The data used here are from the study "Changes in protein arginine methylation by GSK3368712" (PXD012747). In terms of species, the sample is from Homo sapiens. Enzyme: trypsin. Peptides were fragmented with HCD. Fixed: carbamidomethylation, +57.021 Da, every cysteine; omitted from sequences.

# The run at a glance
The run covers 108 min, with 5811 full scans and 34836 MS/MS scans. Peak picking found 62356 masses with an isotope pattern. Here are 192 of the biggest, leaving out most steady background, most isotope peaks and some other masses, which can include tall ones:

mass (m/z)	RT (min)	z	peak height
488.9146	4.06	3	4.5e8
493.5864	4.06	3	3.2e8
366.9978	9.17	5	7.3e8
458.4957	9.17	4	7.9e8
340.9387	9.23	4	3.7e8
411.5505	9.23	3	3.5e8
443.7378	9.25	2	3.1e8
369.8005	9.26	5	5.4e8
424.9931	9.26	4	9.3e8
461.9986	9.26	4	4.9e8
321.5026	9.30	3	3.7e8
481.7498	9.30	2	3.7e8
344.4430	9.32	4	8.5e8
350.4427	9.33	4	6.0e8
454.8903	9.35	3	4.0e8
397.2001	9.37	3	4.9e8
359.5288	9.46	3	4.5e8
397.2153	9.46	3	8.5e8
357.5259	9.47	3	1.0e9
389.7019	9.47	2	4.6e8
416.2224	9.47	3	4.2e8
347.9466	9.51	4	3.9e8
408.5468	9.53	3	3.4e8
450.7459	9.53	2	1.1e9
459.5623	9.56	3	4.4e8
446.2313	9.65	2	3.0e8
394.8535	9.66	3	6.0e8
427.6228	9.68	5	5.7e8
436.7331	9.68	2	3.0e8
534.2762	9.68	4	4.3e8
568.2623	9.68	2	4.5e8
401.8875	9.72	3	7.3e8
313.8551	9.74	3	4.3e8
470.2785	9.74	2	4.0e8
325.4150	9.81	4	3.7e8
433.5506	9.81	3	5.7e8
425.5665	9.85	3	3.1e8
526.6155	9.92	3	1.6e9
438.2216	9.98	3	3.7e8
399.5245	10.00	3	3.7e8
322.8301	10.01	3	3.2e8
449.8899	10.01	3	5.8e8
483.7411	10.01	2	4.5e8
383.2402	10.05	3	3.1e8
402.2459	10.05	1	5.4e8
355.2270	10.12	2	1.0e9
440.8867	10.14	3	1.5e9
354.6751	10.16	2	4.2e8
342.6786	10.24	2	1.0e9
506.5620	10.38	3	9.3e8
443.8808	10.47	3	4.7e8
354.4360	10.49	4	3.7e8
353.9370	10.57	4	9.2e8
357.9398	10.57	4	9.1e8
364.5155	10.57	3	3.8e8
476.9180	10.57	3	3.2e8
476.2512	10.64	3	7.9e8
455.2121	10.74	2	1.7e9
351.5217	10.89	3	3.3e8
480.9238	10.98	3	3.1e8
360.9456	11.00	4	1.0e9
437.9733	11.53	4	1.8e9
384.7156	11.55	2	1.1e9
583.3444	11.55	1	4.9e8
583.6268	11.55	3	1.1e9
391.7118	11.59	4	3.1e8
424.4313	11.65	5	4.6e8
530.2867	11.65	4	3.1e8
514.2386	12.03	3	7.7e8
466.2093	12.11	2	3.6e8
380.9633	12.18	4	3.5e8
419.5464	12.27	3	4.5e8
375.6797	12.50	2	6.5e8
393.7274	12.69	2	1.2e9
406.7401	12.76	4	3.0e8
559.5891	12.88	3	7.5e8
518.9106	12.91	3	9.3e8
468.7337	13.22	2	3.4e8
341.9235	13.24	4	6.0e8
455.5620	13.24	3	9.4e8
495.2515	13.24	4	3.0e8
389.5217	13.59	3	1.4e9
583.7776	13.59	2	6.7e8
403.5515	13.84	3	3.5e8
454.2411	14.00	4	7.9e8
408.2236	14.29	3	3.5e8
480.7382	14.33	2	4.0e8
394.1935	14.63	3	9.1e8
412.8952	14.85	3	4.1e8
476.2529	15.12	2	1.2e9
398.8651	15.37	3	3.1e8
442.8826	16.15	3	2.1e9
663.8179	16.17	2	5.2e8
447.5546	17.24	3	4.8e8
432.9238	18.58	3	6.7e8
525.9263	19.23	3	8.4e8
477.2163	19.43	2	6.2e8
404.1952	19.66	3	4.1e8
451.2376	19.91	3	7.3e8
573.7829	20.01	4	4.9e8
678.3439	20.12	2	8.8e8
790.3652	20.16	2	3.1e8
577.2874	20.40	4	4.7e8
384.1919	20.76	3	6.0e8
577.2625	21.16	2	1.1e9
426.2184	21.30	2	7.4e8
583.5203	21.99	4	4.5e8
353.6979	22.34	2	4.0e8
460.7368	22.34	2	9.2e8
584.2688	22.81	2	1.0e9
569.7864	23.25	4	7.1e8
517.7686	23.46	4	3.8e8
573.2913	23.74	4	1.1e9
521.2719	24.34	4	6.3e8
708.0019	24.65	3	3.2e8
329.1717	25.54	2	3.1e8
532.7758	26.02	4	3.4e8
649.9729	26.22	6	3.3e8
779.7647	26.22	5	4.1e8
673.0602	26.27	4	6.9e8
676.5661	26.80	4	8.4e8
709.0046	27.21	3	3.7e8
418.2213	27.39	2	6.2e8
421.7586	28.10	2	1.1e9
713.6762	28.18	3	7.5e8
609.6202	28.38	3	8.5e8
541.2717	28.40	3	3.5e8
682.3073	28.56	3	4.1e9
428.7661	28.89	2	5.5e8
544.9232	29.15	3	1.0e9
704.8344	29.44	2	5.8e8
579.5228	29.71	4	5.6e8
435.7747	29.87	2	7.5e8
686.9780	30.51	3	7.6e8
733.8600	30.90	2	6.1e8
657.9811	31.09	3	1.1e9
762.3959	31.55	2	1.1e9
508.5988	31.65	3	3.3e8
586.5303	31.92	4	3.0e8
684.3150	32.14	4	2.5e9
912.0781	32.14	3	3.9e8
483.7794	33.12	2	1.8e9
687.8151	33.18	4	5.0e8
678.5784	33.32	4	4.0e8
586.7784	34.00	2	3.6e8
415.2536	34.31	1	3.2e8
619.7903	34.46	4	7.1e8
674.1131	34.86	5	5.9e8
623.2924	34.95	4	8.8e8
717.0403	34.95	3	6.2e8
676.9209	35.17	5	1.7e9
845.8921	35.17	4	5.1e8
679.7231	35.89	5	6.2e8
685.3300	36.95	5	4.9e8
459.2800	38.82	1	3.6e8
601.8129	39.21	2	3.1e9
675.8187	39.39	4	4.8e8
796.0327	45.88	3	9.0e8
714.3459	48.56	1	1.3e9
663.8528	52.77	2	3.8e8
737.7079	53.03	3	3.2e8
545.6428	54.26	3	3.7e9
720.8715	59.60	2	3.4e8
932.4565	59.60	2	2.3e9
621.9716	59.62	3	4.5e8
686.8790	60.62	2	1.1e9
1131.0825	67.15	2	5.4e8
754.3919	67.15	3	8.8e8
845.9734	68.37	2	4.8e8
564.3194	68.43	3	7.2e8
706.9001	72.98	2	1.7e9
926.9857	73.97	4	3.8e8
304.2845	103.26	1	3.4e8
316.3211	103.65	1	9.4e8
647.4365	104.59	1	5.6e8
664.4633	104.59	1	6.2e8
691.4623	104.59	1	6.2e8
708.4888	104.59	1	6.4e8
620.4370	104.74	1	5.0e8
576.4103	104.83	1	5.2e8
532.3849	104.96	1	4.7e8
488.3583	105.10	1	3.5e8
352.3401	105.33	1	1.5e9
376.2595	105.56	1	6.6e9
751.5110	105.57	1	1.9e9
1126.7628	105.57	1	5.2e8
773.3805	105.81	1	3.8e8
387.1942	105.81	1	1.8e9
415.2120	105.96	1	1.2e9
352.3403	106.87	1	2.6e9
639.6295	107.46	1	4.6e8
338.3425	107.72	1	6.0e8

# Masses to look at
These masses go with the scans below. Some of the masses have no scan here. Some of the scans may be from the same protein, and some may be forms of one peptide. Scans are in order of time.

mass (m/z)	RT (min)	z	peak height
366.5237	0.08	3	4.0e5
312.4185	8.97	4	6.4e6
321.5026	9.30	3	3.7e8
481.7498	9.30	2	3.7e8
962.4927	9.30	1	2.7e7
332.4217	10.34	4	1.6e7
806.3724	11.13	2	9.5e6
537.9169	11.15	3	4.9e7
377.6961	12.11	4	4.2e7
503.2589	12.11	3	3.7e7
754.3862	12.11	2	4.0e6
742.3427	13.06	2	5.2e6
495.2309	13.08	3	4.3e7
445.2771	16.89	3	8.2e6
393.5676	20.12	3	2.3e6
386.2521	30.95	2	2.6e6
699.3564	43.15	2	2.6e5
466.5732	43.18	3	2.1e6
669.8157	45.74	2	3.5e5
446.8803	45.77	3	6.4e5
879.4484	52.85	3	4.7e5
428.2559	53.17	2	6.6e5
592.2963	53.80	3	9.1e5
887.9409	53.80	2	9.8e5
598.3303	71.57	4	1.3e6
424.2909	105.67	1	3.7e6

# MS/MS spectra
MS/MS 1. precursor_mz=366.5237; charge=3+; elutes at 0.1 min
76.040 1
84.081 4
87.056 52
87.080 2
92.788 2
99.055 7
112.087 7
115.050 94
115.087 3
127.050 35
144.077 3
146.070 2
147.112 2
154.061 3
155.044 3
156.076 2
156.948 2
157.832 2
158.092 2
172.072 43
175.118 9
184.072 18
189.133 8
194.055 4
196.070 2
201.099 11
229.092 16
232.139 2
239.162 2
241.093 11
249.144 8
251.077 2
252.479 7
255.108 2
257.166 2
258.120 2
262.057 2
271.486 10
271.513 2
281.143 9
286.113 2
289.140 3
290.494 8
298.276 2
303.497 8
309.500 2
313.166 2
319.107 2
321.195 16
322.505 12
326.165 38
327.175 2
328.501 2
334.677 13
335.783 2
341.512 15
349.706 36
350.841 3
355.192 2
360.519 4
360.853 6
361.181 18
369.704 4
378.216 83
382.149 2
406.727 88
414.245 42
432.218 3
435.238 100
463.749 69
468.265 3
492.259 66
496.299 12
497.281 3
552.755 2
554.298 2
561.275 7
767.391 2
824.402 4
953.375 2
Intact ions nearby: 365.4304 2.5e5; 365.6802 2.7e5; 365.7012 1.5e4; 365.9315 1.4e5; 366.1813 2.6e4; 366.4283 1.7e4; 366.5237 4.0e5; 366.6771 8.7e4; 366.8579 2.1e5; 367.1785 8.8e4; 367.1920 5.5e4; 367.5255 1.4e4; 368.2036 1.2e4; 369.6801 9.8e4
First choice: GGGGGGGGGAPR[Dimethyl]GR, 85%
Identified fragments: a2 at 87.056, imm(R-NH3) at 112.087, b2 at 115.050, a3 at 144.077, b3-H2O at 154.061, y1-NH3 at 158.092, b3 at 172.072, y1 at 175.118, a4 at 201.099, b4 at 229.092, y2 at 232.139, y4 2+ at 257.166, a5 at 258.120, b5 at 286.113, y11 3+ at 309.500, y6 2+ at 321.195, y7 2+ at 349.706, precursor-H2O 3+ at 360.519, y8-NH3 2+ at 369.704, y8 2+ at 378.216, b7-H2O at 382.149, y9 2+ at 406.727, y10 2+ at 435.238, y11 2+ at 463.749, y12 2+ at 492.259, y4-NH3 at 496.299

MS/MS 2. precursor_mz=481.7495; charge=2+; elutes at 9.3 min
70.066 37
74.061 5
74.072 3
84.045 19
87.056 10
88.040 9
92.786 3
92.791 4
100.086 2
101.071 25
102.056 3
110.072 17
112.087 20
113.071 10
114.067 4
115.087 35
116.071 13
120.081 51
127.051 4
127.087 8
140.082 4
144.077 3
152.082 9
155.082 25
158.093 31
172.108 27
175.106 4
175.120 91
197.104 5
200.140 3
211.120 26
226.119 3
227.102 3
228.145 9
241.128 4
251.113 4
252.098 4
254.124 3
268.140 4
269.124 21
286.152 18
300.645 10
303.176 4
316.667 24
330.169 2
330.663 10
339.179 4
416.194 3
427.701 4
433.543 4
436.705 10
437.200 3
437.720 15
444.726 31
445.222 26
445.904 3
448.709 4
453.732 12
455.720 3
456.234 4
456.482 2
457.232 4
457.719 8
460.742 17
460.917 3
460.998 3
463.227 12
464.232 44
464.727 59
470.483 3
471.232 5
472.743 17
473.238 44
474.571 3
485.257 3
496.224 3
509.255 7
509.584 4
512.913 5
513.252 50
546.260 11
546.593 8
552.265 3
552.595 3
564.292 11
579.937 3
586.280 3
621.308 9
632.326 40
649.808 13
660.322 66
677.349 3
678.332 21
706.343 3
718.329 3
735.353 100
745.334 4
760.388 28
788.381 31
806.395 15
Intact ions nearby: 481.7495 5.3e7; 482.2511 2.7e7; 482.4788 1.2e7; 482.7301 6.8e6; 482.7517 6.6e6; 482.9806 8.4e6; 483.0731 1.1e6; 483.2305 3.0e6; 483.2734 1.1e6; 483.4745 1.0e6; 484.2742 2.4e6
First choice: GR[Methyl]GGGGGFQR, 99%
Identified fragments: imm(Q-NH3) at 84.045, imm(Q) at 101.071, imm(R-NH3) at 112.087, imm(F) at 120.081, y1-NH3 at 158.093, y1 at 175.120, b2-NH3 at 211.120, b2 at 228.145, b3-NH3 at 268.140, y2-NH3 at 286.152, y2 at 303.176, b8 2+ at 330.663, y9-NH3 2+ at 444.726, b6 at 456.234, precursor-H2O 2+ at 472.743, precursor-NH3 2+ at 473.238, a7 at 485.257, b7-NH3 at 496.224, b7 at 513.252, y5 at 564.292, y6 at 621.308, a8 at 632.326, b8 at 660.322, y7 at 678.332, y8-NH3 at 718.329, y8 at 735.353, a9 at 760.388, b9 at 788.381

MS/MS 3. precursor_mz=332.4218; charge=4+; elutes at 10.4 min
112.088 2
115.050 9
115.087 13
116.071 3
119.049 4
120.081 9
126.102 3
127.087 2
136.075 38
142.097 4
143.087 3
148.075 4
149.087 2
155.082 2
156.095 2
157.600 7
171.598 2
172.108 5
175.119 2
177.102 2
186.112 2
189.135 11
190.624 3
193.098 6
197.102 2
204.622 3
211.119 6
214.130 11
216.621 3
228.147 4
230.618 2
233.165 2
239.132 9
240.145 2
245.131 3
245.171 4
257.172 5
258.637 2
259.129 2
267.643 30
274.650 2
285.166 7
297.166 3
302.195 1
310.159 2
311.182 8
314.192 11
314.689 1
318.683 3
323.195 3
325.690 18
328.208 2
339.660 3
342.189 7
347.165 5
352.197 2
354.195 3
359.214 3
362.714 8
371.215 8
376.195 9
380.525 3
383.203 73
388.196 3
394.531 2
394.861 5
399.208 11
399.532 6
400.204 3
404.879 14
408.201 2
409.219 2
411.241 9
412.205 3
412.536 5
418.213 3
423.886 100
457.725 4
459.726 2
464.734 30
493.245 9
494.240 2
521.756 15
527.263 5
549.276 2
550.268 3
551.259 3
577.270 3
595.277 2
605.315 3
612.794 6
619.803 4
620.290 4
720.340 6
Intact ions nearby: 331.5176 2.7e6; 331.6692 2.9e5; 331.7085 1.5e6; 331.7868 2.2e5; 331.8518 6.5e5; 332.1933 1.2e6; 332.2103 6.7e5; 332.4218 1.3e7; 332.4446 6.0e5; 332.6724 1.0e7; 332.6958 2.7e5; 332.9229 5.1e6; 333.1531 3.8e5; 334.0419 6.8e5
First choice: unidentified

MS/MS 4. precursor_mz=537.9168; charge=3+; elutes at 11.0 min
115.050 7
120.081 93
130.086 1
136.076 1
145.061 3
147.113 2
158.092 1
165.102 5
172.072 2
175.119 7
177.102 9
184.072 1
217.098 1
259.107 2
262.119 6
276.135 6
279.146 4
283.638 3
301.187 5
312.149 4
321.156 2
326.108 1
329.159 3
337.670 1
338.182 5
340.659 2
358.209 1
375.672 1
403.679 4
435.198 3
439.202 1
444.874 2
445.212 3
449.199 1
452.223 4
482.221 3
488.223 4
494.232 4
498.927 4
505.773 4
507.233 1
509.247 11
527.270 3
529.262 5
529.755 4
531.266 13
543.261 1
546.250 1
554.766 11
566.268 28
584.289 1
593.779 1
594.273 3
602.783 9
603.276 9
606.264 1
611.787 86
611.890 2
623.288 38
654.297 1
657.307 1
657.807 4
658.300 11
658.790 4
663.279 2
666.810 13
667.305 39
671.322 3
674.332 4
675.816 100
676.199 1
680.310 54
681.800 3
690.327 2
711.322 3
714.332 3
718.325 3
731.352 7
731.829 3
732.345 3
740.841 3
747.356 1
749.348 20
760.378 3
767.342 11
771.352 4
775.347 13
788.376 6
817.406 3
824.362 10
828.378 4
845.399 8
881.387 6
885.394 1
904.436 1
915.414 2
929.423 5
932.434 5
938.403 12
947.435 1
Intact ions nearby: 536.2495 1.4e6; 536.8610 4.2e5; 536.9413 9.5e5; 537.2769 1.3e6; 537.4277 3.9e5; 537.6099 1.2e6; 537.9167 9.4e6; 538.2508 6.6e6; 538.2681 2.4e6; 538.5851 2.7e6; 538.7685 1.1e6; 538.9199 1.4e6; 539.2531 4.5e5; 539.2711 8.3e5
First choice: GGFQNR[Methyl]GGGSGGGGNYR, 99%
Identified fragments: b2 at 115.050, imm(F) at 120.081, imm(Y) at 136.076, int. GS at 145.061, y1-NH3 at 158.092, int. GN at 172.072, y1 at 175.119, b3 at 262.119, int. FQ at 276.135, y5 2+ at 283.638, y6 2+ at 312.149, y2-NH3 at 321.156, b6-NH3 2+ at 329.159, b6 2+ at 337.670, y2 at 338.182, y7 2+ at 340.659, y9-H2O 2+ at 403.679, y3-NH3 at 435.198, y3 at 452.223, y4 at 509.247, y12-NH3 2+ at 546.250, y12 2+ at 554.766, y5 at 566.268, y13-H2O 2+ at 602.783, y13-NH3 2+ at 603.276, y6-NH3 at 606.264, y13 2+ at 611.787, y6 at 623.288, b6-NH3 at 657.307, y7-NH3 at 663.279, y14-H2O 2+ at 666.810, y14-NH3 2+ at 667.305, b6 at 674.332, y14 2+ at 675.816, y7 at 680.310, b7-NH3 at 714.332, b7 at 731.352, y15-NH3 2+ at 740.841, y15 2+ at 749.348, y8 at 767.342, b8-NH3 at 771.352, b8 at 788.376, a9 at 817.406, y9 at 824.362, b9-NH3 at 828.378, b9 at 845.399, y10 at 881.387, a10 at 904.436, b10-NH3 at 915.414, b10 at 932.434, y11 at 938.403

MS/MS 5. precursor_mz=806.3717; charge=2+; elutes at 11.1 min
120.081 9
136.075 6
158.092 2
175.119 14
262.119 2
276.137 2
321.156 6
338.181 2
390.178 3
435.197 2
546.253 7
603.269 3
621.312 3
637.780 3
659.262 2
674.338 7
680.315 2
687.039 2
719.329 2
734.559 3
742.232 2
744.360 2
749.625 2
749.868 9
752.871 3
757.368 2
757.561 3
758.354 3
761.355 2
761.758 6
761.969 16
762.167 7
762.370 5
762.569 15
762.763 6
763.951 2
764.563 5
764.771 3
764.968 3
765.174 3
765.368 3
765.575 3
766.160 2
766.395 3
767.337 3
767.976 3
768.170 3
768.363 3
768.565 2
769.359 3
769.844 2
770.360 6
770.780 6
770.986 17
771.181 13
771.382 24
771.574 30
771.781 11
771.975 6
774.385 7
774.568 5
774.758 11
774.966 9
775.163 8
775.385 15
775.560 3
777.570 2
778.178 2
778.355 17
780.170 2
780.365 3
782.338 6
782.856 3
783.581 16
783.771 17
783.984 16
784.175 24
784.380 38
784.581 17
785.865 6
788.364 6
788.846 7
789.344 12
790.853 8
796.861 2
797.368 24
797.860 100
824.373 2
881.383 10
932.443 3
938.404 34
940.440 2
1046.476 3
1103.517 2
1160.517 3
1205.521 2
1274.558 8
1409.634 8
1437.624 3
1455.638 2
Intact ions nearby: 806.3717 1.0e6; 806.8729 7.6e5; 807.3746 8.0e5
The same neutral mass as scan 4, at another charge and at about the same time. Shared peaks include that scan's b10, y1, y2, y7, y8, y9, y10 and y11.
First choice: GGFQNR[Methyl]GGGSGGGGNYR, 99%
Identified fragments: imm(F) at 120.081, imm(Y) at 136.075, y1-NH3 at 158.092, y1 at 175.119, b3 at 262.119, y2-NH3 at 321.156, y2 at 338.181, b4 at 390.178, y3-NH3 at 435.197, y12-NH3 2+ at 546.253, y13-NH3 2+ at 603.269, b15 2+ at 637.780, b6 at 674.338, y7 at 680.315, b16 2+ at 719.329, y8 at 767.337, y16-NH3 2+ at 769.359, b8-H2O at 770.360, precursor-H2O 2+ at 797.368, precursor-NH3 2+ at 797.860, y9 at 824.373, y10 at 881.383, b10 at 932.443, y11 at 938.404, b12 at 1046.476, b13 at 1103.517, b14 at 1160.517, y13-NH3 at 1205.521, b15 at 1274.558, a16 at 1409.634, b16 at 1437.624

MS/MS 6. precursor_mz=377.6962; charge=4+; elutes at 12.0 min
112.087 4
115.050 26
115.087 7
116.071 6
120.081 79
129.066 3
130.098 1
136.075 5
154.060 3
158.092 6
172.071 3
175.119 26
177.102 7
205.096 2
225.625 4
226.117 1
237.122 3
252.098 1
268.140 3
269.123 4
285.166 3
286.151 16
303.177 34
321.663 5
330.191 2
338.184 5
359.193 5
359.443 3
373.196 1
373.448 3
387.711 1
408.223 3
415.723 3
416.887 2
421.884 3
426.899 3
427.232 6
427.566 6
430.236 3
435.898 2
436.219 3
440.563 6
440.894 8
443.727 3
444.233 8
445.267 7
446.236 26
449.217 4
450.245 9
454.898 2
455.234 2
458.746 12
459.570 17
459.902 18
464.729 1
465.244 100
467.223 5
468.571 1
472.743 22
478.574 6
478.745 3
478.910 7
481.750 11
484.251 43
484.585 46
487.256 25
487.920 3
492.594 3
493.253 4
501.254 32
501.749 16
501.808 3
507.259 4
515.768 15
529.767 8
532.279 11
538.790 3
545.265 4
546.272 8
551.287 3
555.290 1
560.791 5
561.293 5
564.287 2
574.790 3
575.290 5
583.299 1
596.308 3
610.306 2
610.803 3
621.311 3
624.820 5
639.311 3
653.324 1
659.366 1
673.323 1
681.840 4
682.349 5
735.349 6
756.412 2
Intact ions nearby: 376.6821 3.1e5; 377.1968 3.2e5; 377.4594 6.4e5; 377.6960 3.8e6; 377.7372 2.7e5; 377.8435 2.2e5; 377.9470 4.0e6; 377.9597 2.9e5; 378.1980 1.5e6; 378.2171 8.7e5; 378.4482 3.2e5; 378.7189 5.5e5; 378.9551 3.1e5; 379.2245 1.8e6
Against scan 2, this peptide measures about 545.27 Da heavier. Shared peaks include that scan's y1, y2, y5, y6 and y8.
First choice: GGGGFR[Methyl]GR[Methyl]GGGGGFQR, 85%
Identified fragments: imm(R-NH3) at 112.087, b2 at 115.050, imm(F) at 120.081, b3-H2O at 154.060, y1-NH3 at 158.092, b3 at 172.071, y1 at 175.119, int. GF-CO at 177.102, int. GF at 205.096, y3 2+ at 225.625, y2-H2O at 285.166, y2-NH3 at 286.151, y2 at 303.177, precursor-H2O 4+ at 373.196, b9 2+ at 415.723, y12 3+ at 427.232, y12 3+ isotope at 427.566, b10 2+ at 444.233, y13 3+ at 446.236, y3 at 450.245, y14 3+ at 465.244, b11 2+ at 472.743, y10 2+ at 481.750, y15 3+ at 484.251, y15 3+ isotope at 484.585, b12 2+ at 501.254, y4 at 507.259, b13 2+ at 529.767, b6 at 546.272, y5 at 564.287, y6 at 621.311, y8 at 735.349

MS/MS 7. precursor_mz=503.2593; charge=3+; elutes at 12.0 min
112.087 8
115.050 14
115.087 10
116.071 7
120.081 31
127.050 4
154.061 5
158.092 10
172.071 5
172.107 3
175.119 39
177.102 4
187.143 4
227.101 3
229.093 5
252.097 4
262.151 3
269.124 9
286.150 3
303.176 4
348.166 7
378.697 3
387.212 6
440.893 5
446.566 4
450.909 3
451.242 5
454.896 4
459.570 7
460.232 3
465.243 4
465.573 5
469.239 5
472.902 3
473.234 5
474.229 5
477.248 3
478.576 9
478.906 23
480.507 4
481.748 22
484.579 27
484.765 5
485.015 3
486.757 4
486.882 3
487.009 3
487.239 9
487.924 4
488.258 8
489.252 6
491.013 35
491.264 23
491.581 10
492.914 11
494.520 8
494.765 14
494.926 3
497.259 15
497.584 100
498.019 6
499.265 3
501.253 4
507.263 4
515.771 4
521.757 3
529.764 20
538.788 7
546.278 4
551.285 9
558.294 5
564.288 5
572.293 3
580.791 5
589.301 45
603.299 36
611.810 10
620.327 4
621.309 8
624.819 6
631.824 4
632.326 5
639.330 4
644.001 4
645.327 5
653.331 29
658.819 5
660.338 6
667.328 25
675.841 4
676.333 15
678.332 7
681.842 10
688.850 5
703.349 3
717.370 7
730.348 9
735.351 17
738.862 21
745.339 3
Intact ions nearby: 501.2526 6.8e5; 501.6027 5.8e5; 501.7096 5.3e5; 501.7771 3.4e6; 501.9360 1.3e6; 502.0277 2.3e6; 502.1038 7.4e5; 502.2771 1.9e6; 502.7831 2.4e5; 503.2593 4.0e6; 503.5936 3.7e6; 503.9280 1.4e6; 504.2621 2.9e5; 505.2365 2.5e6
Same neutral mass as scan 6, at another charge and at about the same time. Shared peaks include that scan's y1, y2, y4, y5, y6, y8, y10 2+ and y14 3+.
First choice: GGGGFR[Methyl]GR[Methyl]GGGGGFQR, 85%
Identified fragments: imm(R-NH3) at 112.087, b2 at 115.050, imm(F) at 120.081, b3-H2O at 154.061, y1-NH3 at 158.092, b3 at 172.071, y1 at 175.119, b4 at 229.093, y2-NH3 at 286.150, y2 at 303.176, b8-NH3 2+ at 378.697, b8 2+ at 387.212, y14 3+ at 465.243, y14 3+ isotope at 465.573, y10-NH3 2+ at 473.234, y10 2+ at 481.748, y4-H2O at 489.252, precursor-H2O 3+ at 497.259, precursor-NH3 3+ at 497.584, b12 2+ at 501.253, y4 at 507.263, b13 2+ at 529.764, b6 at 546.278, y11-NH3 2+ at 558.294, y5 at 564.288, b7 at 603.299, y6 at 621.309, y12-NH3 2+ at 631.824, y12-NH3 2+ isotope at 632.326, b15-NH3 2+ at 658.819, y13-NH3 2+ at 660.338, b15 2+ at 667.328, y7 at 678.332, y14-NH3 2+ at 688.850, y8 at 735.351

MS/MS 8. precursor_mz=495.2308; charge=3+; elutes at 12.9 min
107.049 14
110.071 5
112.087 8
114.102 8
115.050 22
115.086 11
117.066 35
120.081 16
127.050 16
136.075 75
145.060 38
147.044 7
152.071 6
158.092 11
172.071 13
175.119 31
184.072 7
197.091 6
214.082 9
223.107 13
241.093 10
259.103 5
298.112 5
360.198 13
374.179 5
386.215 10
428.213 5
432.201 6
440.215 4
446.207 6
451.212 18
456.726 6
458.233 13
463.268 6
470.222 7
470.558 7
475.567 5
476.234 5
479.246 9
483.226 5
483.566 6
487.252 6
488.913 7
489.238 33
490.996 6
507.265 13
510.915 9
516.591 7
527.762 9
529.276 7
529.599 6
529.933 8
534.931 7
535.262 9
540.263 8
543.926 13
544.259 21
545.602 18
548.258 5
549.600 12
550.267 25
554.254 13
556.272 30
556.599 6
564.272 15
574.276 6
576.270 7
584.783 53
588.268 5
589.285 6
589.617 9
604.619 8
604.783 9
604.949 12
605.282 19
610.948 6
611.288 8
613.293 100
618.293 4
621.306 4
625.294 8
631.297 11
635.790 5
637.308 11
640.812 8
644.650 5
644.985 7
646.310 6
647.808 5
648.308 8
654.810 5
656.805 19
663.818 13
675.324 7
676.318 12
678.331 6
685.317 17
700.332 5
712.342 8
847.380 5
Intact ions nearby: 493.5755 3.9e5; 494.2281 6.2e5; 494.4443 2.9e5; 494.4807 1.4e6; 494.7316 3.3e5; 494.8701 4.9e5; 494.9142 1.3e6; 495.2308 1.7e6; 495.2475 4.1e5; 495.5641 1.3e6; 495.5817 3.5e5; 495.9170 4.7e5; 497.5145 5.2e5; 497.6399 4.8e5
First choice: GGGSGGGGNYR[Methyl]GGFNR, 99%
Identified fragments: imm(R-NH3) at 112.087, b2 at 115.050, imm(F) at 120.081, imm(Y) at 136.075, y1-NH3 at 158.092, b3 at 172.071, y1 at 175.119, b4-H2O at 241.093, b4 at 259.103, b5-H2O at 298.112, y9 2+ at 527.762, y5 at 550.267, y10 2+ at 556.272, y11-NH3 2+ at 576.270, y11 2+ at 584.783, y12-NH3 2+ at 604.783, y12 2+ at 613.293, y13-H2O 2+ at 647.808, y13 2+ at 656.805, y14-H2O 2+ at 676.318, y14 2+ at 685.317

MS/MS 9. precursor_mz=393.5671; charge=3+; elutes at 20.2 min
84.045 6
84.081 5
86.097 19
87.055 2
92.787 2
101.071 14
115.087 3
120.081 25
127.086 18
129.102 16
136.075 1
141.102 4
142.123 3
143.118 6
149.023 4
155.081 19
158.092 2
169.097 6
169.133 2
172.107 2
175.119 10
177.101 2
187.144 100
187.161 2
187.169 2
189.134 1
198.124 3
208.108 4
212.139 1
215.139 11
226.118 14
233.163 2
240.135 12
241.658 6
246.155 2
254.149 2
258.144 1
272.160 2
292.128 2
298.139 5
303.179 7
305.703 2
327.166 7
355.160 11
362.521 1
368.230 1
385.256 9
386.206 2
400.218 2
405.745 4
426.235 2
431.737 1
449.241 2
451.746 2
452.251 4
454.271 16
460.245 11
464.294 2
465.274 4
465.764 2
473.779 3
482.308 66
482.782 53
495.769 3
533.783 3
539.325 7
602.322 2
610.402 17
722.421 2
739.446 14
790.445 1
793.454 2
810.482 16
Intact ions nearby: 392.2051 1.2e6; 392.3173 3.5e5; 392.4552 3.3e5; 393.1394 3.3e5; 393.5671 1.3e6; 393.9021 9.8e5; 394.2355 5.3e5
First choice: TLGPAEKPPLR, 99%
Identified fragments: imm(E-H2O) at 84.045, imm(K-NH3) at 84.081, imm(L/I) at 86.097, int. GP-CO at 127.086, int. PA-CO at 141.102, int. GP at 155.081, y1-NH3 at 158.092, int. PA at 169.097, y1 at 175.119, a2 at 187.144, b2 at 215.139, int. GPA at 226.118, int. EK-H2O at 240.135, y4 2+ at 241.658, b3-H2O at 254.149, int. EK at 258.144, b3 at 272.160, int. PAE at 298.139, y5 2+ at 305.703, int. GPAE at 355.160, y3-NH3 at 368.230, y3 at 385.256, y7 2+ at 405.745, int. PAEK at 426.235, int. EKPP at 452.251, y8 2+ at 454.271, y4-H2O at 464.294, y9-H2O 2+ at 473.779, y4 at 482.308, y9 2+ at 482.782, y10 2+ at 539.325, y5 at 610.402, y6-NH3 at 722.421, y6 at 739.446, y7-NH3 at 793.454, y7 at 810.482

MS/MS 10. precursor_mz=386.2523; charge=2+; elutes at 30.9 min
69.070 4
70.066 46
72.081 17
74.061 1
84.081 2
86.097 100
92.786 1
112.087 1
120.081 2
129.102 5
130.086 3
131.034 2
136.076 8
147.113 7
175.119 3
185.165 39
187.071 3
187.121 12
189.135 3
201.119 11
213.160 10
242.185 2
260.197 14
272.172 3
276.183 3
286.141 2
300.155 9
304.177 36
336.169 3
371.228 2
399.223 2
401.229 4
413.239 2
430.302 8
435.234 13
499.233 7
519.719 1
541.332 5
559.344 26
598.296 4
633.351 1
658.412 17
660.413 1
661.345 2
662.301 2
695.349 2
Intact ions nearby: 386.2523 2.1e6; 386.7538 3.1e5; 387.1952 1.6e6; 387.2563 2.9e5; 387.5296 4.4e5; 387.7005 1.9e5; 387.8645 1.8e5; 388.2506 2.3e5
First choice: IVEGILK, 95%
Identified fragments: imm(V) at 72.081, imm(K-NH3) at 84.081, imm(L/I) at 86.097, y1-H2O at 129.102, y1-NH3 at 130.086, y1 at 147.113, a2 at 185.165, int. EG at 187.071, b2 at 213.160, y2-H2O at 242.185, y2 at 260.197, int. VEG at 286.141, int. EGI at 300.155, a4 at 371.228, b4 at 399.223, int. EGIL at 413.239, y4 at 430.302, y5-H2O at 541.332, y5 at 559.344, y6 at 658.412

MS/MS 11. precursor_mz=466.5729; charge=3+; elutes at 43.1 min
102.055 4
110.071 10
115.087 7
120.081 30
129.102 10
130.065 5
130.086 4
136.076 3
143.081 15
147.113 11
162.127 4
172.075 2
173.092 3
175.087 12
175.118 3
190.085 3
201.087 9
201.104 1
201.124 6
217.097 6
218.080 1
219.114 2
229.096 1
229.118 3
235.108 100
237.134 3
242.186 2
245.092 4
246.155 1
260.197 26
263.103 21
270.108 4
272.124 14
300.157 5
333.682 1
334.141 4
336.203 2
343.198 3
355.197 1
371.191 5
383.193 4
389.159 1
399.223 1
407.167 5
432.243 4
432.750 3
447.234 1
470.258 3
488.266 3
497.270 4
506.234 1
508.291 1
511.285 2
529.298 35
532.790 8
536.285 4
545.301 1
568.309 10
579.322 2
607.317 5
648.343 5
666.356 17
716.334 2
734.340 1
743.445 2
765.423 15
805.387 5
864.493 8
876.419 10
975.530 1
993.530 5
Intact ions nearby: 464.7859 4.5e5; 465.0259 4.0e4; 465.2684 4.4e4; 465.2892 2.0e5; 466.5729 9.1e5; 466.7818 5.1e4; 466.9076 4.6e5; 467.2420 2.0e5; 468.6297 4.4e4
First choice: DFAAEVVHPGDLK, 99%
Identified fragments: imm(E) at 102.055, imm(H) at 110.071, int. AA-CO at 115.087, imm(F) at 120.081, y1-H2O at 129.102, y1-NH3 at 130.086, int. AA at 143.081, y1 at 147.113, int. AE-CO at 173.092, int. AE at 201.087, int. EV-CO at 201.124, int. FA at 219.114, int. EV at 229.118, a2 at 235.108, int. VH at 237.134, y2-H2O at 242.186, b2-H2O at 245.092, y2 at 260.197, b2 at 263.103, int. PGD at 270.108, int. AAE at 272.124, int. AEV at 300.157, y6 2+ at 333.682, b3 at 334.141, int. VVH at 336.203, int. AAEV at 371.191, int. PGDL at 383.193, int. AEVV at 399.223, int. HPGD at 407.167, y4 at 432.243, y8 2+ at 432.750, y9-H2O 2+ at 488.266, y9 2+ at 497.270, y5-H2O at 511.285, y5 at 529.298, y10 2+ at 532.790, y11 2+ at 568.309, y6-H2O at 648.343, y6 at 666.356, y7 at 765.423, y8 at 864.493, y9-H2O at 975.530, y9 at 993.530

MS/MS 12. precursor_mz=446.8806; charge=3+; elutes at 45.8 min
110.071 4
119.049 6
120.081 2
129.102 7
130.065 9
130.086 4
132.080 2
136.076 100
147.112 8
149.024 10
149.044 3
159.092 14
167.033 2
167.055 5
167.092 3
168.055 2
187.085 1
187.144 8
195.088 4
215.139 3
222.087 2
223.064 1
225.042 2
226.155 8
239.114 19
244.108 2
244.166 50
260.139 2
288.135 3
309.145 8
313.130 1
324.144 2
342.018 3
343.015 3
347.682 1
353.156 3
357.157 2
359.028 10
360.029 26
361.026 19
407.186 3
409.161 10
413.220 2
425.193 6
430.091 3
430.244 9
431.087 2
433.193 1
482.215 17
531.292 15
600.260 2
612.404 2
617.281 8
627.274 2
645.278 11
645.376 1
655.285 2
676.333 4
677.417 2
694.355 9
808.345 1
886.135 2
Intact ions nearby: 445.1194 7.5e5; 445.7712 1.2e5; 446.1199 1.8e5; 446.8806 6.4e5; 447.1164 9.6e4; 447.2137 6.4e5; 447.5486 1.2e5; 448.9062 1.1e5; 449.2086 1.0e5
First choice: THWGYYTWPK, 99%
Identified fragments: imm(H) at 110.071, y1-H2O at 129.102, y1-NH3 at 130.086, imm(Y) at 136.076, y1 at 147.112, imm(W) at 159.092, y2-H2O at 226.155, b2 at 239.114, int. WG at 244.108, y2 at 244.166, int. TW-CO at 260.139, int. TW at 288.135, int. HW at 324.144, y5 2+ at 347.682, b3-H2O at 407.186, y3-NH3 at 413.220, b3 at 425.193, y3 at 430.244, b4 at 482.215, y4 at 531.292, a5 at 617.281, b5 at 645.278, y5 at 694.355, b6 at 808.345

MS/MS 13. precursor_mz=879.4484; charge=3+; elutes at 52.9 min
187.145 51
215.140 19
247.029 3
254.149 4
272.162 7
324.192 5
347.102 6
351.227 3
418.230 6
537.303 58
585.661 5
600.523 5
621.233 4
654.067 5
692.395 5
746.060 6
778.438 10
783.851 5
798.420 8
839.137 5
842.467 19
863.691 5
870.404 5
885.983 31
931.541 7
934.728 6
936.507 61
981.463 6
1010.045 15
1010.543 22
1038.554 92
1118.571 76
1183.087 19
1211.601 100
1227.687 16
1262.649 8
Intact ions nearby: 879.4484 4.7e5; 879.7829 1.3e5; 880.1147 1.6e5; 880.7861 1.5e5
First choice: TLGECGFTSQTARPQAPATVGLAFR, 99%
Identified fragments: a2 at 187.145, b2 at 215.140, b3-H2O at 254.149, b3 at 272.162, int. GEC at 347.102, y13 2+ at 692.395, y15 2+ at 778.438, y16 2+ at 842.467, y17 2+ at 885.983, y9 at 931.541, y18 2+ at 936.507, y19 2+ at 1010.045, y19 2+ isotope at 1010.543, y20 2+ at 1038.554, y21 2+ at 1118.571, y22 2+ at 1183.087, y23 2+ at 1211.601, y12 at 1227.687

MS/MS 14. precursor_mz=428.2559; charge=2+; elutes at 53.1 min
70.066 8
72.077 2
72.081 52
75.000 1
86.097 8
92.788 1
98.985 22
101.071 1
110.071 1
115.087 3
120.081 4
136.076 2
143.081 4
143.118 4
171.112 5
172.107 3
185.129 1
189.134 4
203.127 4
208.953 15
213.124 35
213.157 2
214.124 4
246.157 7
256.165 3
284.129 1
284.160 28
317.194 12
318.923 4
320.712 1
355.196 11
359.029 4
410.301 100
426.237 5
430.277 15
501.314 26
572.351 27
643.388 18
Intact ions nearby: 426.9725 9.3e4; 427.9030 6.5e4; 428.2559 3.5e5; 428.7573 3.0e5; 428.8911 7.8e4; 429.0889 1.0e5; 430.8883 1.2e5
First choice: [Acetyl]-AVAAAVAAR[Methyl], 40%; [Acetyl]-AAVAAVAAR[Methyl], 35%
Two adjacent residues could be the other way round.
Identified fragments (best match): imm(V) at 72.081, int. AA-CO at 115.087, int. AA at 143.081, int. VA-CO at 143.118, int. VA at 171.112, y1-NH3 at 172.107, a2 at 185.129, y1 at 189.134, b2 at 213.124, a3 at 256.165, b3 at 284.160, b4 at 355.196, b5 at 426.237, y4 at 430.277, y5 at 501.314, y6 at 572.351, y7 at 643.388

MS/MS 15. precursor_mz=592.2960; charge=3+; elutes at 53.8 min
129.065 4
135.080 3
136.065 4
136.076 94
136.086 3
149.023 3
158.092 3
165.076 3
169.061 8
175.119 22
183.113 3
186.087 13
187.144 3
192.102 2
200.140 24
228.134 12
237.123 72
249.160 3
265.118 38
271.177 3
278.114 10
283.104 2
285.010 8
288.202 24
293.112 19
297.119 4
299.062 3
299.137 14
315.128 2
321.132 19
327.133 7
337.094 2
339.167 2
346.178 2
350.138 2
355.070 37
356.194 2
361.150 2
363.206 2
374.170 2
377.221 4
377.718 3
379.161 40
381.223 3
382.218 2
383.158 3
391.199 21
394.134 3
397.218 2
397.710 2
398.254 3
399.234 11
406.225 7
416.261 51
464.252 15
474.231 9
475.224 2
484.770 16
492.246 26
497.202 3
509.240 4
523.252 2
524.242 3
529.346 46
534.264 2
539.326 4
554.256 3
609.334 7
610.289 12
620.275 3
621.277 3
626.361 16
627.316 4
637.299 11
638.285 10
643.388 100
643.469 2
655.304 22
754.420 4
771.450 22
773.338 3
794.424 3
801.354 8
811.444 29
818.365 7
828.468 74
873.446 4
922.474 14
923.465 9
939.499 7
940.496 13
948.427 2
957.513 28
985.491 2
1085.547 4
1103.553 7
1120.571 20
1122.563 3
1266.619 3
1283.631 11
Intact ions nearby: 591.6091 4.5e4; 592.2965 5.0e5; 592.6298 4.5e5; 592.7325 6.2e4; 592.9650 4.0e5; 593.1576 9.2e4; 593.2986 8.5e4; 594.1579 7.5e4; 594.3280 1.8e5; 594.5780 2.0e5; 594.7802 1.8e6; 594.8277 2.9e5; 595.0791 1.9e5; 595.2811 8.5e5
First choice: TYNLYYEGQNLQLR, 99%
Identified fragments: imm(Y) at 136.076, y1-NH3 at 158.092, y1 at 175.119, int. GQ at 186.087, int. NL-CO at 200.140, int. NL at 228.134, a2 at 237.123, b2 at 265.118, y2-NH3 at 271.177, int. YN at 278.114, y2 at 288.202, int. YE at 293.112, int. EGQ-H2O at 297.119, int. YY-CO at 299.137, int. EGQ at 315.128, int. YY at 327.133, int. QNL at 356.194, b3-H2O at 361.150, y6-NH3 2+ at 377.718, b3 at 379.161, int. YNL at 391.199, y3-H2O at 398.254, y3-NH3 at 399.234, y7-NH3 2+ at 406.225, y3 at 416.261, a4 at 464.252, b4-H2O at 474.231, b4 at 492.246, y4 at 529.346, int. YNLY at 554.256, y5-NH3 at 626.361, a5 at 627.316, b5-H2O at 637.299, b5-NH3 at 638.285, y5 at 643.388, b5 at 655.304, y6-NH3 at 754.420, y6 at 771.450, y7-NH3 at 811.444, b6 at 818.365, y7 at 828.468, y8-H2O at 939.499, y8 at 957.513, y9-NH3 at 1103.553, y9 at 1120.571, y10-NH3 at 1266.619, y10 at 1283.631

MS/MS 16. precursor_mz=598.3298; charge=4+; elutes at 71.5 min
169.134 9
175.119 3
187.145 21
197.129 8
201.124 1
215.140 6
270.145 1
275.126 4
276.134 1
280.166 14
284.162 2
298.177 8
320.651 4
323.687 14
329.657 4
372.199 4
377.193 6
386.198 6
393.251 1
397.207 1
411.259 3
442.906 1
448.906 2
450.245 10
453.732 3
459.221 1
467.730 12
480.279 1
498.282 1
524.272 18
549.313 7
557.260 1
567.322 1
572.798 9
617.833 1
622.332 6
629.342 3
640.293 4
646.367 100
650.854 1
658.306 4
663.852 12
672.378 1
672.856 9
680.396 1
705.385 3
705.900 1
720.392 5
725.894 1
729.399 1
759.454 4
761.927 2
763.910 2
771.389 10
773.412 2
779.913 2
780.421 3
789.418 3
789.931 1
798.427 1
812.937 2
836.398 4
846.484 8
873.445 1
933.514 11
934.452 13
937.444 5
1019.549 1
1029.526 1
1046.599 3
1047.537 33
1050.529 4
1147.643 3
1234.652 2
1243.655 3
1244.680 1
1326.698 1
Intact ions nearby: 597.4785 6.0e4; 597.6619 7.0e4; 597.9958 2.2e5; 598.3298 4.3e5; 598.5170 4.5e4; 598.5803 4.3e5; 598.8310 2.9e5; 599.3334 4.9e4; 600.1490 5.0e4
First choice: HHGPQTLYLPVTLSSIPVFQR, 99%
Identified fragments: int. PV-CO at 169.134, y1 at 175.119, int. TL-CO at 187.145, int. PV at 197.129, int. VT at 201.124, int. TL at 215.140, b2 at 275.126, int. FQ at 276.134, int. PVT-H2O at 280.166, int. PVT at 298.177, b6-H2O 2+ at 320.651, y5 2+ at 323.687, b6 2+ at 329.657, b7-H2O 2+ at 377.193, b7 2+ at 386.198, int. LPVT at 411.259, b12 3+ at 448.906, y3 at 450.245, b8-NH3 2+ at 459.221, b8 2+ at 467.730, b9 2+ at 524.272, y4 at 549.313, b5 at 557.260, b10 2+ at 572.798, b11 2+ at 622.332, y5-NH3 at 629.342, b6-H2O at 640.293, y5 at 646.367, b6 at 658.306, b12-H2O 2+ at 663.852, b12 2+ at 672.856, b13-H2O 2+ at 720.392, b13 2+ at 729.399, y6 at 759.454, b14-H2O 2+ at 763.910, b7 at 771.389, y7 at 846.484, y8 at 933.514, b8 at 934.452, a9 at 1019.549, b9-H2O at 1029.526, y9 at 1046.599, b9 at 1047.537, y10 at 1147.643, b11 at 1243.655, b12-H2O at 1326.698

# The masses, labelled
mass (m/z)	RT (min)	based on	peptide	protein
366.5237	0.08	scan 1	GGGGGGGGGAPR[Dimethyl]GR	SRSF1
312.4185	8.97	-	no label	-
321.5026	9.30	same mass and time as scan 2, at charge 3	GR[Methyl]GGGGGFQR	HNRNPUL1
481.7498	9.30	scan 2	GR[Methyl]GGGGGFQR	HNRNPUL1
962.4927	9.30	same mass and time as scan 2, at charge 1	GR[Methyl]GGGGGFQR	HNRNPUL1
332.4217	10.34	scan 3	no label	-
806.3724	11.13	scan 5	GGFQNR[Methyl]GGGSGGGGNYR	HNRNPUL1
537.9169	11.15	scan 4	GGFQNR[Methyl]GGGSGGGGNYR	HNRNPUL1
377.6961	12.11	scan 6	GGGGFR[Methyl]GR[Methyl]GGGGGFQR	HNRNPUL1
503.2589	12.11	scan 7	GGGGFR[Methyl]GR[Methyl]GGGGGFQR	HNRNPUL1
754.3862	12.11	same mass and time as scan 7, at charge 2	GGGGFR[Methyl]GR[Methyl]GGGGGFQR	HNRNPUL1
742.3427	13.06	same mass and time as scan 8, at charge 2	GGGSGGGGNYR[Methyl]GGFNR	HNRNPUL1
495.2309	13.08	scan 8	GGGSGGGGNYR[Methyl]GGFNR	HNRNPUL1
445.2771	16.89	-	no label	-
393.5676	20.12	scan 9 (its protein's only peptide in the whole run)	TLGPAEKPPLR	RCSD1 (rests on one peptide)
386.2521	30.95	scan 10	IVEGILK	ELOB
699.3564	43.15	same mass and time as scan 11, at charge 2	DFAAEVVHPGDLK	YARS1
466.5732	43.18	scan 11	DFAAEVVHPGDLK	YARS1
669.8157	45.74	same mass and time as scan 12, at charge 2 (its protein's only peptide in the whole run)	THWGYYTWPK	PSME4 (rests on one peptide)
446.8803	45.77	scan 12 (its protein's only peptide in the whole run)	THWGYYTWPK	PSME4 (rests on one peptide)
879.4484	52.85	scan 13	TLGECGFTSQTARPQAPATVGLAFR	ELOB
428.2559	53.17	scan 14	[Acetyl]-AVAAAVAAR[Methyl] (only a guess)	-
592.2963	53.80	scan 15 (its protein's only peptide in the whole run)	TYNLYYEGQNLQLR	RASSF2 (rests on one peptide)
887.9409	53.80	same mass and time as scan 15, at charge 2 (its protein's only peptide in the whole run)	TYNLYYEGQNLQLR	RASSF2 (rests on one peptide)
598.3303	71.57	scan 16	HHGPQTLYLPVTLSSIPVFQR	GANAB
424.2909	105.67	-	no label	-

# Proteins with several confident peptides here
- Scans 2, 4, 5, 6, 7 and 8: 4 peptides of Heterogeneous nuclear ribonucleoprotein U-like protein 1 (HNRNPUL1, Q9BUJ2). These scans cover residues 613-628 and 640-661 of its 856 residues.
- Scans 10 and 13: 2 peptides of Elongin-B (ELOB, Q15370). These scans cover residues 30-36 and 56-80 of its 118 residues.